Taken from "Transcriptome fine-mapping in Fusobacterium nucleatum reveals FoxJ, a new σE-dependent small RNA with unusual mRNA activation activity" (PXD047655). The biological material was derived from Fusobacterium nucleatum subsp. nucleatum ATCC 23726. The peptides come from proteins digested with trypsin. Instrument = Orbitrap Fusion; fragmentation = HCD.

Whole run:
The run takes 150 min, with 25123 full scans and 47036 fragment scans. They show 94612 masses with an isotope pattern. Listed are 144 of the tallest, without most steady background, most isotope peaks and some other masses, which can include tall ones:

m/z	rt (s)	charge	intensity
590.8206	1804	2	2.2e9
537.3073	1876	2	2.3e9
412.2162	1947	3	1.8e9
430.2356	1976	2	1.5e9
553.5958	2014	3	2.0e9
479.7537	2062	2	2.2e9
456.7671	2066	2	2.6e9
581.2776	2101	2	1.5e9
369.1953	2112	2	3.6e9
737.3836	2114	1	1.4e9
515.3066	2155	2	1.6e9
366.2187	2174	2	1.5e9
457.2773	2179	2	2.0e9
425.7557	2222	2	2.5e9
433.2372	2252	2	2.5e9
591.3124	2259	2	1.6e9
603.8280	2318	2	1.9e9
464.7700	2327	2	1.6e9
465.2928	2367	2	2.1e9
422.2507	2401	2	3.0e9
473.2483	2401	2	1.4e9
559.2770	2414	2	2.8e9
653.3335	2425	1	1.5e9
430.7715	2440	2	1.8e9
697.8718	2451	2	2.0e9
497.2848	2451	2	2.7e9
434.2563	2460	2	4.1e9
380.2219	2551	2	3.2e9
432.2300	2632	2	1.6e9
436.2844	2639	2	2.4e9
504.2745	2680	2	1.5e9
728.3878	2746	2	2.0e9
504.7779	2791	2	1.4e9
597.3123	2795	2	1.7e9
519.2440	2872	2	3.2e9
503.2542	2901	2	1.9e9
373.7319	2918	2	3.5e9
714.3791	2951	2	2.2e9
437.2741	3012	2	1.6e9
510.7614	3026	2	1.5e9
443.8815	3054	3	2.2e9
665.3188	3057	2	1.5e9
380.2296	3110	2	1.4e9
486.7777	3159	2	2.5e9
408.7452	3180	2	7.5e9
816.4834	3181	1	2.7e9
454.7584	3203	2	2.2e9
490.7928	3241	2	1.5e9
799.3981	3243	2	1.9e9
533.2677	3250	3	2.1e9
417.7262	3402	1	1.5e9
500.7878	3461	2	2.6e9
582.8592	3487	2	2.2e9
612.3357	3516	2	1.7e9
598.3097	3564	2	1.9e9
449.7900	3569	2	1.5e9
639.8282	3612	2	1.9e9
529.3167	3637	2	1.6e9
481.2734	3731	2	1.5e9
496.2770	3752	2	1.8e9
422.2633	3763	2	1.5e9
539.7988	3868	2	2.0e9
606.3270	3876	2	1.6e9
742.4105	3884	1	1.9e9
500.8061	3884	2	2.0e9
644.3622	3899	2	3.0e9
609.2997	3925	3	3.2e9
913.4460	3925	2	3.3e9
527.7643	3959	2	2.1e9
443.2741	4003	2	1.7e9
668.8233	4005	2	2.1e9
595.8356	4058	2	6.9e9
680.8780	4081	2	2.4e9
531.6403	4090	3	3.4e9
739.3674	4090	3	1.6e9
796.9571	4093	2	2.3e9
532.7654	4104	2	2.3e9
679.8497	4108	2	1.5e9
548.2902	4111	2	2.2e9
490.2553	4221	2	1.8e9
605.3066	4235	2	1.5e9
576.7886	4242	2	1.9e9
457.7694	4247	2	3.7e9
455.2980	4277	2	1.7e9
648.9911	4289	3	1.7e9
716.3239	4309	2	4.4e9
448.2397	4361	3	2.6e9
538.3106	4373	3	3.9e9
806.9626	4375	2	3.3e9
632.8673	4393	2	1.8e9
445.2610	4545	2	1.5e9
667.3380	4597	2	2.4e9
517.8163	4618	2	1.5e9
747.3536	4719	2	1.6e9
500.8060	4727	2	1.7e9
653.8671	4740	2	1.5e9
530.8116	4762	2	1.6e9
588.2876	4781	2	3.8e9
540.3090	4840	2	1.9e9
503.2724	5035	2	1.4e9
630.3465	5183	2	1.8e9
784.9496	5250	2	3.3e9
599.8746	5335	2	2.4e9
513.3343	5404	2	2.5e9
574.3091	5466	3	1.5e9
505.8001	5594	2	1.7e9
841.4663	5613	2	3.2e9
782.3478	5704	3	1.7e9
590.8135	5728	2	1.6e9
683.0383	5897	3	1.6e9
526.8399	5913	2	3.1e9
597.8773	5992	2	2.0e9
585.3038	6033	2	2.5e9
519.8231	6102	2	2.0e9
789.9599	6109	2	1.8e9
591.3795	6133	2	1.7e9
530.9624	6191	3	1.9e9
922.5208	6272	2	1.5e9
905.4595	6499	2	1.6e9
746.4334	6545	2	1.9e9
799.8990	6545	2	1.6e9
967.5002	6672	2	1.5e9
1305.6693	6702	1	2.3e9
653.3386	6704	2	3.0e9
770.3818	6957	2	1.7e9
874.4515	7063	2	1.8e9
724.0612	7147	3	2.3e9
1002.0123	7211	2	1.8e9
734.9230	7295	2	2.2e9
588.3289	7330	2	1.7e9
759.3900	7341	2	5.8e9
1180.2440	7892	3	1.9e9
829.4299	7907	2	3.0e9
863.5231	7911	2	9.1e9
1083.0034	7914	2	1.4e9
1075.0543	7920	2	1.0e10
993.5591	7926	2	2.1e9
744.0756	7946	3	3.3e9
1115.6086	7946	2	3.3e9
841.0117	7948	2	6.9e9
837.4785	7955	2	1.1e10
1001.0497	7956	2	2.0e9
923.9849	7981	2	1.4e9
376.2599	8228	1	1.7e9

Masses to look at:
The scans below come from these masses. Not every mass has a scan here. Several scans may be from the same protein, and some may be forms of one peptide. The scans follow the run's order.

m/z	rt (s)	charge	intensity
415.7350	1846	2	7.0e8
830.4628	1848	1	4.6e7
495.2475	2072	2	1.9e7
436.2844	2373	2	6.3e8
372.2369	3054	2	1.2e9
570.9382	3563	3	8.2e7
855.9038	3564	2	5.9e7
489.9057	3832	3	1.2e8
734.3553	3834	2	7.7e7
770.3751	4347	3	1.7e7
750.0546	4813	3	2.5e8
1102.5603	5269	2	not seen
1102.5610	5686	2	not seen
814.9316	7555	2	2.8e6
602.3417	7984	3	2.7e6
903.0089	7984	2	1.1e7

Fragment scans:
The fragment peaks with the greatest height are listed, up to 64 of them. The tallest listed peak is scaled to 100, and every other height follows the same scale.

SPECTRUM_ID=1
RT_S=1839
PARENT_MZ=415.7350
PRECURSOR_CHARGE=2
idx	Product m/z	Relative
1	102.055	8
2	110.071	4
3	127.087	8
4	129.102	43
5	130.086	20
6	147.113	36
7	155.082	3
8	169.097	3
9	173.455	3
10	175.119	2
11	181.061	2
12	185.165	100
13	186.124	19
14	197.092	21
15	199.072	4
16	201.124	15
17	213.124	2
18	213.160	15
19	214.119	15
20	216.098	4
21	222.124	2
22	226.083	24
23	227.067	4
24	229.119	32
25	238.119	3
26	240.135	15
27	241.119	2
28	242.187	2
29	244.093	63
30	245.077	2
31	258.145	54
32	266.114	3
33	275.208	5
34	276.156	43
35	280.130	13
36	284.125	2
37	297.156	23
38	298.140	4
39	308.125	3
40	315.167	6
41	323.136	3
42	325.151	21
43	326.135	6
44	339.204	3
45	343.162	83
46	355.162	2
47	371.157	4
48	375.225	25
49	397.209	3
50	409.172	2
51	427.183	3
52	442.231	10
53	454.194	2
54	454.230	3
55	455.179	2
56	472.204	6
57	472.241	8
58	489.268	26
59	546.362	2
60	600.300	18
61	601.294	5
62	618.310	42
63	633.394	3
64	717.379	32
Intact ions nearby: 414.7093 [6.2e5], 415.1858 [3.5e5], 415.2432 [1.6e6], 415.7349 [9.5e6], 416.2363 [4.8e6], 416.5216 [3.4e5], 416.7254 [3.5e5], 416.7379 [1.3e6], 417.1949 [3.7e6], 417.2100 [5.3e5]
Suggested sequence: IVENVEK, 0.90
Source protein: Histidine ammonia-lyase 1 (hutH1, Q8RFC2)
Matched peaks: 147.11 -> y1 +K, 276.16 -> y2 +E, 375.23 -> y3 +V, 489.27 -> y4 +N, 618.31 -> y5 +E, 717.38 -> y6 +V, 213.16 -> b2 +IV, 129.10 -> y1-H2O, 130.09 -> y1-NH3, 258.15 -> y2-H2O, 472.24 -> y4-NH3, 600.30 -> y5-H2O, 185.17 -> a2, 186.12 -> int. NV-CO, 201.12 -> int. VE-CO, 214.12 -> int. NV, 216.10 -> int. EN-CO, 226.08 -> int. EN-H2O, 229.12 -> int. VE, 244.09 -> int. EN, 325.15 -> int. VEN-H2O, 343.16 -> int. VEN, 442.23 -> int. VENV, 472.20 -> int. ENVE, 102.06 -> imm E

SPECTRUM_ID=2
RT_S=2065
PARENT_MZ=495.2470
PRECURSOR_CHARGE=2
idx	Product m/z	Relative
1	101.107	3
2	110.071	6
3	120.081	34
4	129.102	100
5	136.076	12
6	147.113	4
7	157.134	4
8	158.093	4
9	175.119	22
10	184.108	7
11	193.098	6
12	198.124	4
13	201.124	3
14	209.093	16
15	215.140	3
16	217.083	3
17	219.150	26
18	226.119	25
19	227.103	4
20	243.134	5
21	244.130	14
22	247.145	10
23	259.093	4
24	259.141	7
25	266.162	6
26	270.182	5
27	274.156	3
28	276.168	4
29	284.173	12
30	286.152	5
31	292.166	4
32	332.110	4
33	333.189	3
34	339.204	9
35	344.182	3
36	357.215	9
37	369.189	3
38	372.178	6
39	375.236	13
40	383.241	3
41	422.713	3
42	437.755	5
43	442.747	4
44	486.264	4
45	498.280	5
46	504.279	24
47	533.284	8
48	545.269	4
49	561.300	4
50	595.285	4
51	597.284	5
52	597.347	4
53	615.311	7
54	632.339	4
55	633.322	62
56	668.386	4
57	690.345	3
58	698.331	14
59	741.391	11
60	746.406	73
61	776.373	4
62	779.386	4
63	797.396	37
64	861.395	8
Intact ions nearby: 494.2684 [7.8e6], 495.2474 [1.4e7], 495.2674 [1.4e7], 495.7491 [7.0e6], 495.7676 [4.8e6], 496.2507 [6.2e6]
Suggested sequence: KYTFM[Oxidation]QR, 0.99
Source protein: Large ribosomal subunit protein uL13 (rplM, D5R9X0)
Matched peaks: 175.12 -> y1 +R, 597.28 -> y4 +FM[Oxidation]Q, 698.33 -> y5 +T, 861.40 -> y6 +Y, 292.17 -> b2 +KY, 158.09 -> y1-NH3, 286.15 -> y2-NH3, 533.28 -> y4-CH4SO, 797.40 -> y6-CH4SO, 274.16 -> b2-H2O, 101.11 -> a1, 120.08 -> imm F, 136.08 -> imm Y
Probable second peptide in the scan: DKLEEVTR [z=2] - 244.13 -> b2, 276.17 -> y2, 357.22 -> b3, 375.24 -> y3, 504.28 -> y4, 633.32 -> y5, 746.41 -> y6

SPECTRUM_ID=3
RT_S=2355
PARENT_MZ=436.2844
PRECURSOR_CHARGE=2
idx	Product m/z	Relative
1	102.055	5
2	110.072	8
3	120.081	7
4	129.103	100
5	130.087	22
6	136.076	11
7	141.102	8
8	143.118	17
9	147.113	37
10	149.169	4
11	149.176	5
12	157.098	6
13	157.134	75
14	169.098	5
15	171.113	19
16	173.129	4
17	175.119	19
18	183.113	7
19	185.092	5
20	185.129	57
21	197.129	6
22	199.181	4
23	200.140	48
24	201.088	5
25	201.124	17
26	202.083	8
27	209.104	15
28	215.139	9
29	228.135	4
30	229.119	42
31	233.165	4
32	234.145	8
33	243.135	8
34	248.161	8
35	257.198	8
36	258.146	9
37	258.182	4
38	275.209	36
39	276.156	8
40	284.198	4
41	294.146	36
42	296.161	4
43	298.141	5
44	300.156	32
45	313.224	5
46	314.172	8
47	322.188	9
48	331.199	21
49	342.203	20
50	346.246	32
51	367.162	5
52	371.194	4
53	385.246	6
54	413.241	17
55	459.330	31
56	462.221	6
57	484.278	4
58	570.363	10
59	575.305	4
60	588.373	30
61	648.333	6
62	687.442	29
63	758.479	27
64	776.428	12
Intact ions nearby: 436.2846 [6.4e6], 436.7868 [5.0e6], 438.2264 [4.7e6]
Suggested sequence: LAVEIAKK, 0.70; alternatively IAVEIAKK, 0.25
Source protein: Large ribosomal subunit protein uL13 (rplM, D5R9X0)
Matched peaks for the leading candidate: 147.11 -> y1 +K, 275.21 -> y2 +K, 346.25 -> y3 +A, 459.33 -> y4 +I, 588.37 -> y5 +E, 687.44 -> y6 +V, 758.48 -> y7 +A, 185.13 -> b2 +LA, 284.20 -> b3 +V, 413.24 -> b4 +E, 129.10 -> y1-H2O, 130.09 -> y1-NH3, 257.20 -> y2-H2O, 258.18 -> y2-NH3, 570.36 -> y5-H2O, 157.13 -> a2, 385.25 -> a4, 296.16 -> int. EIA-H2O, 300.16 -> int. AVE, 313.22 -> int. IAK, 314.17 -> int. EIA, 342.20 -> int. VEI, 102.06 -> imm E

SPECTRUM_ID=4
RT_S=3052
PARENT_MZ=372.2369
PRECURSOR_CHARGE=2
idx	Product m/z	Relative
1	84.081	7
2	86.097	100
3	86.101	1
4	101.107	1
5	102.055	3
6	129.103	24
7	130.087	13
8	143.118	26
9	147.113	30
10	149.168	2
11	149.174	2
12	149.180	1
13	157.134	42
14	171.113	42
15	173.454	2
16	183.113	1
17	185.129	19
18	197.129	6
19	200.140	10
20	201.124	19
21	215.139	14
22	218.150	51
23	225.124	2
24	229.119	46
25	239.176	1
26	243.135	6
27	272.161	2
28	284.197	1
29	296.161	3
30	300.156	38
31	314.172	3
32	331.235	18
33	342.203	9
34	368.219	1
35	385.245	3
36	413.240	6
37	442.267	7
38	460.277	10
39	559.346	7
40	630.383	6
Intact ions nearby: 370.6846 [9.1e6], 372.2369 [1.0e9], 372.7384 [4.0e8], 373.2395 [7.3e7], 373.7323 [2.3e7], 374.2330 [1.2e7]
Suggested sequence: LAVEIAK, 0.70; alternatively IAVEIAK, 0.25
Source protein: Large ribosomal subunit protein uL13 (rplM, D5R9X0)
Matched peaks for the leading candidate: 147.11 -> y1 +K, 218.15 -> y2 +A, 331.24 -> y3 +I, 460.28 -> y4 +E, 559.35 -> y5 +V, 630.38 -> y6 +A, 185.13 -> b2 +LA, 284.20 -> b3 +V, 413.24 -> b4 +E, 129.10 -> y1-H2O, 130.09 -> y1-NH3, 200.14 -> y2-H2O, 201.12 -> y2-NH3, 442.27 -> y4-H2O, 157.13 -> a2, 385.25 -> a4, 143.12 -> int. AV-CO, 171.11 -> int. AV, 215.14 -> int. EI-CO, 225.12 -> int. EI-H2O, 229.12 -> int. VE, 243.14 -> int. EI, 296.16 -> int. EIA-H2O, 300.16 -> int. AVE, 314.17 -> int. EIA, 342.20 -> int. VEI, 84.08 -> imm K-NH3, 86.10 -> imm L/I, 101.11 -> imm K, 102.06 -> imm E

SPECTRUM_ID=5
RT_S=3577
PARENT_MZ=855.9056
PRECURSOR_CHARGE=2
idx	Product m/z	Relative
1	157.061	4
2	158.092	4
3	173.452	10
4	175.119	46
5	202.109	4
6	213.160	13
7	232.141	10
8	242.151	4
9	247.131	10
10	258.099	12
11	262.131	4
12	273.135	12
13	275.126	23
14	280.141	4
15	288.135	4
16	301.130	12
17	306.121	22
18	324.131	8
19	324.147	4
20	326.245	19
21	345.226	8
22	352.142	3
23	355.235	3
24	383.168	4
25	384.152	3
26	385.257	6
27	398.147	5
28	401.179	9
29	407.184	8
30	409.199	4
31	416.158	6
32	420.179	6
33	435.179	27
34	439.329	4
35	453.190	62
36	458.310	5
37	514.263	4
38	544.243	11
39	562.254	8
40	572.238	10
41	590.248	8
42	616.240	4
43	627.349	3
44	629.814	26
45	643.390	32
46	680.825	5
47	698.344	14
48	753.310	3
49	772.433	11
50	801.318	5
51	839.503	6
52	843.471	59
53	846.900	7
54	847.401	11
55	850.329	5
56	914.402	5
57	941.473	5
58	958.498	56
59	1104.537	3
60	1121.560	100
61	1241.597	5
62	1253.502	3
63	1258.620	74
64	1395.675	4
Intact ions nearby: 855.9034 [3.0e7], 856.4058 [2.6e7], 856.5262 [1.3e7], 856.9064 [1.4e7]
Suggested sequence: EWHHYDAEGQILGR, 0.99
Source protein: Large ribosomal subunit protein uL13 (rplM, D5R9X0)
Matched peaks: 175.12 -> y1 +R, 232.14 -> y2 +G, 345.23 -> y3 +L, 458.31 -> y4 +I, 643.39 -> y6 +GQ, 772.43 -> y7 +E, 843.47 -> y8 +A, 958.50 -> y9 +D, 1121.56 -> y10 +Y, 1258.62 -> y11 +H, 629.81 -> y11(2+), 1395.68 -> y12 +H, 698.34 -> y12(2+), 453.19 -> b3 +EWH, 590.25 -> b4 +H, 753.31 -> b5 +Y, 1253.50 -> b10, 158.09 -> y1-NH3, 941.47 -> y9-NH3, 1104.54 -> y10-NH3, 1241.60 -> y11-NH3, 435.18 -> b3-H2O, 572.24 -> b4-H2O, 850.33 -> b6-H2O, 288.14 -> a2, 562.25 -> a4, 846.90 -> precursor-H2O(2+), 242.15 -> int. QI, 247.13 -> int. HH-CO, 273.14 -> int. HY-CO, 275.13 -> int. HH, 301.13 -> int. HY, 324.15 -> int. WH, 355.24 -> int. QIL, 416.16 -> int. HYD, 847.40 -> precursor-H2O(2+)+i

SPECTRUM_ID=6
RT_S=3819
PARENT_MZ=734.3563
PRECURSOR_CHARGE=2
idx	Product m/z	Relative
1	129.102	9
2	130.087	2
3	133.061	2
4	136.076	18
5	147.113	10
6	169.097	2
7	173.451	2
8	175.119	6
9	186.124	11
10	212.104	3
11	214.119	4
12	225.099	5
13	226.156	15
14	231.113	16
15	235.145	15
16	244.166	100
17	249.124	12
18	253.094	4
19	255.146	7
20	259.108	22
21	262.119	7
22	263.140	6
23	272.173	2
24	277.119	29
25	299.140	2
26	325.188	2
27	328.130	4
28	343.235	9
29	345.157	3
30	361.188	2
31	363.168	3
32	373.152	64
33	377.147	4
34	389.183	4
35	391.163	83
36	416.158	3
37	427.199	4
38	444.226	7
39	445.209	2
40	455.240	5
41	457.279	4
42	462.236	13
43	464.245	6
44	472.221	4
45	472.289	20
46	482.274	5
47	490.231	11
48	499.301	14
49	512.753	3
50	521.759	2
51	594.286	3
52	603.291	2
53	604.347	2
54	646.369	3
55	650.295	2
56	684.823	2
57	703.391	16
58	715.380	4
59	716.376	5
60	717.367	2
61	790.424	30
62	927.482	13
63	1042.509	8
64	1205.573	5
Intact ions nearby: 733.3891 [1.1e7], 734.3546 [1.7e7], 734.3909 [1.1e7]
Suggested sequence: VYYN[Deamidated]HSGFPGGIR, 0.99
Source protein: Large ribosomal subunit protein uL13 (rplM, D5R9X0)
Matched peaks: 175.12 -> y1 +R, 499.30 -> y5, 646.37 -> y6 +F, 703.39 -> y7 +G, 790.42 -> y8 +S, 927.48 -> y9 +H, 464.25 -> y9(2+), 1042.51 -> y10 +N[Deamidated], 521.76 -> y10(2+), 1205.57 -> y11 +Y, 603.29 -> y11(2+), 684.82 -> y12(2+) +Y, 263.14 -> b2 +VY, 482.27 -> y5-NH3, 455.24 -> y9-H2O(2+), 512.75 -> y10-H2O(2+), 594.29 -> y11-H2O(2+), 235.15 -> a2, 212.10 -> int. PGG, 325.19 -> int. PGGI, 389.18 -> int. SGFP, 416.16 -> int. YN[Deamidated]H, 136.08 -> imm Y

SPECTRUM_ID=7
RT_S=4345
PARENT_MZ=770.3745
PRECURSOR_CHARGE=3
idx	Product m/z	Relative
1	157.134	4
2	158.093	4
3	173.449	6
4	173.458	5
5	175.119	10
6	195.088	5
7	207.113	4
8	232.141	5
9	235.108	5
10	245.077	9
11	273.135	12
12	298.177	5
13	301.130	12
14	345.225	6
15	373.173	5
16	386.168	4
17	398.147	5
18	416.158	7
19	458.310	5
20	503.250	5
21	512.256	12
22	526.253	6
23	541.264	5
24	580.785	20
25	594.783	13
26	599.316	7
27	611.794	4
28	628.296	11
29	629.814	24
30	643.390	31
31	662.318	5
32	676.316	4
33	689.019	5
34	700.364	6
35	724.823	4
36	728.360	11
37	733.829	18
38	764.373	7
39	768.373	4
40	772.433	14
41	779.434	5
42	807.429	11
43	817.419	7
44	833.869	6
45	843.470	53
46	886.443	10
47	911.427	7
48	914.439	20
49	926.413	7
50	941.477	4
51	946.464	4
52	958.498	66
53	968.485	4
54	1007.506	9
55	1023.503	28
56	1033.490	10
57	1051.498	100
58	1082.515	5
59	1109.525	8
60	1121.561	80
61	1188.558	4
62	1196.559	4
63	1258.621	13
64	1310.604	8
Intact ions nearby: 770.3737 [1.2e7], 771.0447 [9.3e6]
Against scan 5, the neutral mass is about 598.31 Da heavier. The peaks in common include that scan's y4, y6, y7, y8, y9, y10, y11 and y11(2+). Shifted by that mass: scan 5's b3 to 1051.50 (b8 here), b4 to 1188.56 (b9 here).
Suggested sequence: EDVVREWHHYDAEGQILGR, 0.99
Source protein: Large ribosomal subunit protein uL13 (rplM, D5R9X0)
Matched peaks: 175.12 -> y1 +R, 232.14 -> y2 +G, 345.23 -> y3 +L, 458.31 -> y4 +I, 643.39 -> y6 +GQ, 772.43 -> y7 +E, 843.47 -> y8 +A, 958.50 -> y9 +D, 1121.56 -> y10 +Y, 1258.62 -> y11 +H, 629.81 -> y11(2+), 689.02 -> y17(3+), 245.08 -> b2 +ED, 599.32 -> b5 +VVR, 728.36 -> b6 +E, 914.44 -> b7 +W, 1051.50 -> b8 +H, 526.25 -> b8(2+), 1188.56 -> b9 +H, 594.78 -> b9(2+), 676.32 -> b10(2+) +Y, 733.83 -> b11(2+) +D, 833.87 -> b13(2+) +AE, 926.41 -> b15(2+) +GQ, 158.09 -> y1-NH3, 941.48 -> y9-NH3, 1033.49 -> b8-H2O, 724.82 -> b11-H2O(2+), 700.36 -> a6, 886.44 -> a7, 1023.50 -> a8, 764.37 -> precursor-H2O(3+), 273.14 -> int. HY-CO, 301.13 -> int. HY, 386.17 -> int. AEGQ, 416.16 -> int. HYD

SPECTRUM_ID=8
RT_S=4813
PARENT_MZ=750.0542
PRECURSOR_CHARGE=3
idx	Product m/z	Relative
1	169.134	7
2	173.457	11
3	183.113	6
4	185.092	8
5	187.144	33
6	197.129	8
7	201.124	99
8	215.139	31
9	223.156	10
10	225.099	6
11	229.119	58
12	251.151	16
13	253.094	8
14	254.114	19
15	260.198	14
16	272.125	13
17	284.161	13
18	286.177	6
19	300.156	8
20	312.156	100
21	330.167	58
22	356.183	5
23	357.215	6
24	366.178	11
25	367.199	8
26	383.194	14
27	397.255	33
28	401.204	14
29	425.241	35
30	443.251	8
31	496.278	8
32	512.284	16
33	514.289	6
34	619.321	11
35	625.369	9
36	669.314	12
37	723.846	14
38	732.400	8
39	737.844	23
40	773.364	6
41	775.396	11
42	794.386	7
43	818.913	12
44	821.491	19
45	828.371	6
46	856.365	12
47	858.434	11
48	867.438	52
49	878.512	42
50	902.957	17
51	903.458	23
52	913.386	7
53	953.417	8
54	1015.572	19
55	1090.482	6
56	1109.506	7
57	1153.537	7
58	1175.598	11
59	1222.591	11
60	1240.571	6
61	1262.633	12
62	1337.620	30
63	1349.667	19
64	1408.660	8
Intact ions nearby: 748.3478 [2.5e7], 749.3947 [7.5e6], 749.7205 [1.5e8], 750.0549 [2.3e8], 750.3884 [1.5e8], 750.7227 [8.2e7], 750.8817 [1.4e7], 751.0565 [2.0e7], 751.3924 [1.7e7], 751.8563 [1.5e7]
Suggested sequence: unidentified
Some peaks fit a peptide that may have been co-isolated: DLTLAPSSLSSC[Carbamidomethyl]HGPVIDHIK [z=3] - 229.12 -> b2, 260.20 -> y2, 330.17 -> b3, 397.26 -> y3, 443.25 -> b4, 512.28 -> y4, 514.29 -> b5, 625.37 -> y5, 821.49 -> y7, 878.51 -> y8, 1015.57 -> y9, 1175.60 -> y10, 1262.63 -> y11, 1349.67 -> y12

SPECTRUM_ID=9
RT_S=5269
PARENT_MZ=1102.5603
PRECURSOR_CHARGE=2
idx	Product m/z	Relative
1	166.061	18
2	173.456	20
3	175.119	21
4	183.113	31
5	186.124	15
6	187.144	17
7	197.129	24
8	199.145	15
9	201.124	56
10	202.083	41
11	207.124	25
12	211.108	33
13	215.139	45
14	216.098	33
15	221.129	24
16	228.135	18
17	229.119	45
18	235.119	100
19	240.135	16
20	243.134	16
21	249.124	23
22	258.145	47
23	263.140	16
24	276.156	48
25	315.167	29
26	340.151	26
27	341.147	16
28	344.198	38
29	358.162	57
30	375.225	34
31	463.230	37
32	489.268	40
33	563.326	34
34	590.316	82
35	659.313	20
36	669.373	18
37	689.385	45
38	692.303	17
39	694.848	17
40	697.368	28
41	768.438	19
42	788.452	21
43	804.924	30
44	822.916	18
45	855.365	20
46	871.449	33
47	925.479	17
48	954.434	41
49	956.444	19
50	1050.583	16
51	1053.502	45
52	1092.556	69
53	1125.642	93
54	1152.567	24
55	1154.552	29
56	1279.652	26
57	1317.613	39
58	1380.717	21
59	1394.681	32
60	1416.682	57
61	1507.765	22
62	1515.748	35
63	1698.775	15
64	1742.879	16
Suggested sequence: LTFTPHIDGGDYVVVTNVEK, 0.45; alternatively ITFTPHIDGGDYVVVTNVEK, 0.45
Source protein: Large ribosomal subunit protein uL13 (rplM, D5R9X0)
Matched peaks for the leading candidate: 276.16 -> y2 +EK, 375.23 -> y3 +V, 489.27 -> y4 +N, 590.32 -> y5 +T, 689.39 -> y6 +V, 788.45 -> y7 +V, 1050.58 -> y9 +YV, 1279.65 -> y12 +GGD, 1394.68 -> y13 +D, 1507.77 -> y14 +I, 822.92 -> y15(2+) +H, 871.45 -> y16(2+) +P, 215.14 -> b2 +LT, 697.37 -> b6, 925.48 -> b8 +ID, 1154.55 -> b11 +GGD, 1317.61 -> b12 +Y, 659.31 -> b12(2+), 1416.68 -> b13 +V, 1515.75 -> b14 +V, 258.15 -> y2-H2O, 197.13 -> b2-H2O, 344.20 -> b3-H2O, 187.14 -> a2, 669.37 -> a6, 315.17 -> int. VTN, 463.23 -> int. PHID

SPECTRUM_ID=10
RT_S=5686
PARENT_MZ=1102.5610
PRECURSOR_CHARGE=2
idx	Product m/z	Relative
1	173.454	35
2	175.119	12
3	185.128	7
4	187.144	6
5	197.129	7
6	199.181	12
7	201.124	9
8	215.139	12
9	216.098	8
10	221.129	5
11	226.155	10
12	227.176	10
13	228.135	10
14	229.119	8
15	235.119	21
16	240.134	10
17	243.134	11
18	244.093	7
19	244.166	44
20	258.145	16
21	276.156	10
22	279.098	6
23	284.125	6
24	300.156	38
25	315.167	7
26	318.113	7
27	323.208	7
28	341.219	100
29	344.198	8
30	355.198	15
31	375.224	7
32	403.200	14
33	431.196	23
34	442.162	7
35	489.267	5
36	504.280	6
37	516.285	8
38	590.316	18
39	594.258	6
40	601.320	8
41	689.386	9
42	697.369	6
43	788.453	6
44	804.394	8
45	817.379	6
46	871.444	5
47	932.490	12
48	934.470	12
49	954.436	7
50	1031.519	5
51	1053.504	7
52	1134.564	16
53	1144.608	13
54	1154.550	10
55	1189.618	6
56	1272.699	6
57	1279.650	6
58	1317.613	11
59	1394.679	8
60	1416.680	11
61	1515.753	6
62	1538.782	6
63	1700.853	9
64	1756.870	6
Suggested sequence: LTFTPHIDGGDYVVVTNVEK, 0.50; alternatively ITFTPHIDGGDYVVVTNVEK, 0.50
Source protein: Large ribosomal subunit protein uL13 (rplM, D5R9X0)
Matched peaks for the leading candidate: 276.16 -> y2 +EK, 375.22 -> y3 +V, 489.27 -> y4 +N, 590.32 -> y5 +T, 689.39 -> y6 +V, 788.45 -> y7 +V, 1279.65 -> y12, 1394.68 -> y13 +D, 871.44 -> y16(2+) +PHI, 215.14 -> b2 +LT, 697.37 -> b6, 1154.55 -> b11, 1317.61 -> b12 +Y, 1416.68 -> b13 +V, 1515.75 -> b14 +V, 258.15 -> y2-H2O, 197.13 -> b2-H2O, 344.20 -> b3-H2O, 187.14 -> a2, 315.17 -> int. VTN

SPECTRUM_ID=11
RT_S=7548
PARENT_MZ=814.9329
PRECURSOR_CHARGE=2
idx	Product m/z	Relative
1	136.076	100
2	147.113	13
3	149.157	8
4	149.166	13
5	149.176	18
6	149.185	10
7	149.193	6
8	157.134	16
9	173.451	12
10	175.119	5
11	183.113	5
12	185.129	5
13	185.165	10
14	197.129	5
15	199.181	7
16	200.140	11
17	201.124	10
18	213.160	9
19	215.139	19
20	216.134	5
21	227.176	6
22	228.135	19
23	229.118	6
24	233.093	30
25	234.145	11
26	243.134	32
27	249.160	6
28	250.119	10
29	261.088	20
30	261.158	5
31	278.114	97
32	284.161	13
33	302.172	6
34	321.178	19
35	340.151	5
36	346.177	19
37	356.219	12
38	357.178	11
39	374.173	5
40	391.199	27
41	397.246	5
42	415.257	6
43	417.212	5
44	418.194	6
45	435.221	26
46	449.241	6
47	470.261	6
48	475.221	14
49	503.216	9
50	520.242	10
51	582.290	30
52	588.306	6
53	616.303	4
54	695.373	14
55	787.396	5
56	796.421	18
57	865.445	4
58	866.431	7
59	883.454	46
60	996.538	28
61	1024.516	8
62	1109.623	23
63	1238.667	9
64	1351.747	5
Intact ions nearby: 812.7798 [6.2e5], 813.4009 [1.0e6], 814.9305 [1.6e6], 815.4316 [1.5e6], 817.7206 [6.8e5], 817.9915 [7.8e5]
Suggested sequence: YNLELLSTLFNSSK, 0.99
Source protein: DUF4253 domain-containing protein (HMPREF0397_0221, D5RAI6)
Matched peaks: 147.11 -> y1 +K, 234.15 -> y2 +S, 321.18 -> y3 +S, 435.22 -> y4 +N, 582.29 -> y5 +F, 695.37 -> y6 +L, 796.42 -> y7 +T, 883.45 -> y8 +S, 996.54 -> y9 +L, 1109.62 -> y10 +L, 1238.67 -> y11 +E, 1351.75 -> y12 +L, 278.11 -> b2 +YN, 391.20 -> b3 +L, 520.24 -> b4 +E, 216.13 -> y2-H2O, 417.21 -> y4-H2O, 418.19 -> y4-NH3, 865.45 -> y8-H2O, 866.43 -> y8-NH3, 261.09 -> b2-NH3, 374.17 -> b3-NH3, 503.22 -> b4-NH3, 616.30 -> b5-NH3, 250.12 -> a2, 183.11 -> int. LS-H2O, 197.13 -> int. TL-H2O, 199.18 -> int. LL-CO, 200.14 -> int. NL-CO, 201.12 -> int. LS, 215.14 -> int. TL, 227.18 -> int. LL, 228.14 -> int. NL, 243.13 -> int. LE, 261.16 -> int. LF, 284.16 -> int. LST-H2O, 302.17 -> int. LST, 356.22 -> int. LEL, 357.18 -> int. NLE, 415.26 -> int. LLST, 449.24 -> int. STLF, 470.26 -> int. NLEL, 136.08 -> imm Y

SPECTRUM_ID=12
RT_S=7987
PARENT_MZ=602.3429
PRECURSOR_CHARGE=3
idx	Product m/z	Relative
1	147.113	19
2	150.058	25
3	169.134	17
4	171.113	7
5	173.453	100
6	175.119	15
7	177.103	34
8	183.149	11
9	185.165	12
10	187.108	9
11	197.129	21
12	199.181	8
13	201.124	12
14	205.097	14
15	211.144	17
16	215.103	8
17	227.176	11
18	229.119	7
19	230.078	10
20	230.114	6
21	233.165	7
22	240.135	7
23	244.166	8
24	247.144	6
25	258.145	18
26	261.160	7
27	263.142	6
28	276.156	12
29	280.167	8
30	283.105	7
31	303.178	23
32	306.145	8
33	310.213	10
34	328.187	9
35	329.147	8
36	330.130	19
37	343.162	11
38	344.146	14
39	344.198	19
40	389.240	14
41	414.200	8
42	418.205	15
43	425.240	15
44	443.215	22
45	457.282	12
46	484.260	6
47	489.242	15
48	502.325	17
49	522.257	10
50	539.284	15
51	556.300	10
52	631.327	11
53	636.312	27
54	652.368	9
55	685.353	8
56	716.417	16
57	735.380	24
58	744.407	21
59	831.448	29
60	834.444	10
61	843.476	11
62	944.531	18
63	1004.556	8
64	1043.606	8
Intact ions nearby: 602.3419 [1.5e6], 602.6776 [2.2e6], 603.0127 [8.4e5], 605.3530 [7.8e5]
Suggested sequence: GFTPVFLVLDDVLLEK, 0.99
Source protein: DUF4253 domain-containing protein (HMPREF0397_0221, D5RAI6)
Matched peaks: 147.11 -> y1 +K, 276.16 -> y2 +E, 389.24 -> y3 +L, 502.33 -> y4 +L, 716.42 -> y6 +DV, 831.45 -> y7 +D, 944.53 -> y8 +L, 1043.61 -> y9 +V, 205.10 -> b2 +GF, 306.15 -> b3 +T, 258.15 -> y2-H2O, 484.26 -> b5-H2O, 631.33 -> b6-H2O, 744.41 -> b7-H2O, 843.48 -> b8-H2O, 177.10 -> a2, 328.19 -> int. VLD, 330.13 -> int. DDV, 344.15 -> int. LDD, 344.20 -> int. PVF, 443.22 -> int. VLDD, 457.28 -> int. PVFL

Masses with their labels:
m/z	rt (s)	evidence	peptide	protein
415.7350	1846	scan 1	IVENVEK	hutH1
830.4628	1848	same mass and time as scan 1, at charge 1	IVENVEK	hutH1
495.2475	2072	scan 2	KYTFM[Oxidation]QR	rplM
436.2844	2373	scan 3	LAVEIAKK (I or L uncertain)	rplM
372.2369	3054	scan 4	LAVEIAK (I or L uncertain)	rplM
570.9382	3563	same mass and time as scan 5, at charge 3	EWHHYDAEGQILGR	rplM
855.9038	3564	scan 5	EWHHYDAEGQILGR	rplM
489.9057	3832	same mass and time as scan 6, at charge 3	VYYN[Deamidated]HSGFPGGIR	rplM
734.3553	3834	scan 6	VYYN[Deamidated]HSGFPGGIR	rplM
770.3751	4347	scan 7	EDVVREWHHYDAEGQILGR	rplM
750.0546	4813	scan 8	unknown	-
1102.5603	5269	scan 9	LTFTPHIDGGDYVVVTNVEK (I or L uncertain)	rplM
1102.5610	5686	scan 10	LTFTPHIDGGDYVVVTNVEK (I or L uncertain)	rplM
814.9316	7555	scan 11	YNLELLSTLFNSSK	DUF4253 domain-containing protein (D5RAI6)
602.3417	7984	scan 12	GFTPVFLVLDDVLLEK	DUF4253 domain-containing protein (D5RAI6)
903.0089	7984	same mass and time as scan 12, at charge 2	GFTPVFLVLDDVLLEK	DUF4253 domain-containing protein (D5RAI6)

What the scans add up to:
- Scans 2, 3, 4, 5, 6, 7, 9 and 10: 7 peptides of Large ribosomal subunit protein uL13 (rplM, D5R9X0). These scans cover residues 3-9, 11-37, 44-63 and 75-87 of its 144 residues.
- Scans 11 and 12: 2 peptides of DUF4253 domain-containing protein (HMPREF0397_0221, D5RAI6). These scans cover residues 41-56 and 114-127 of its 241 residues.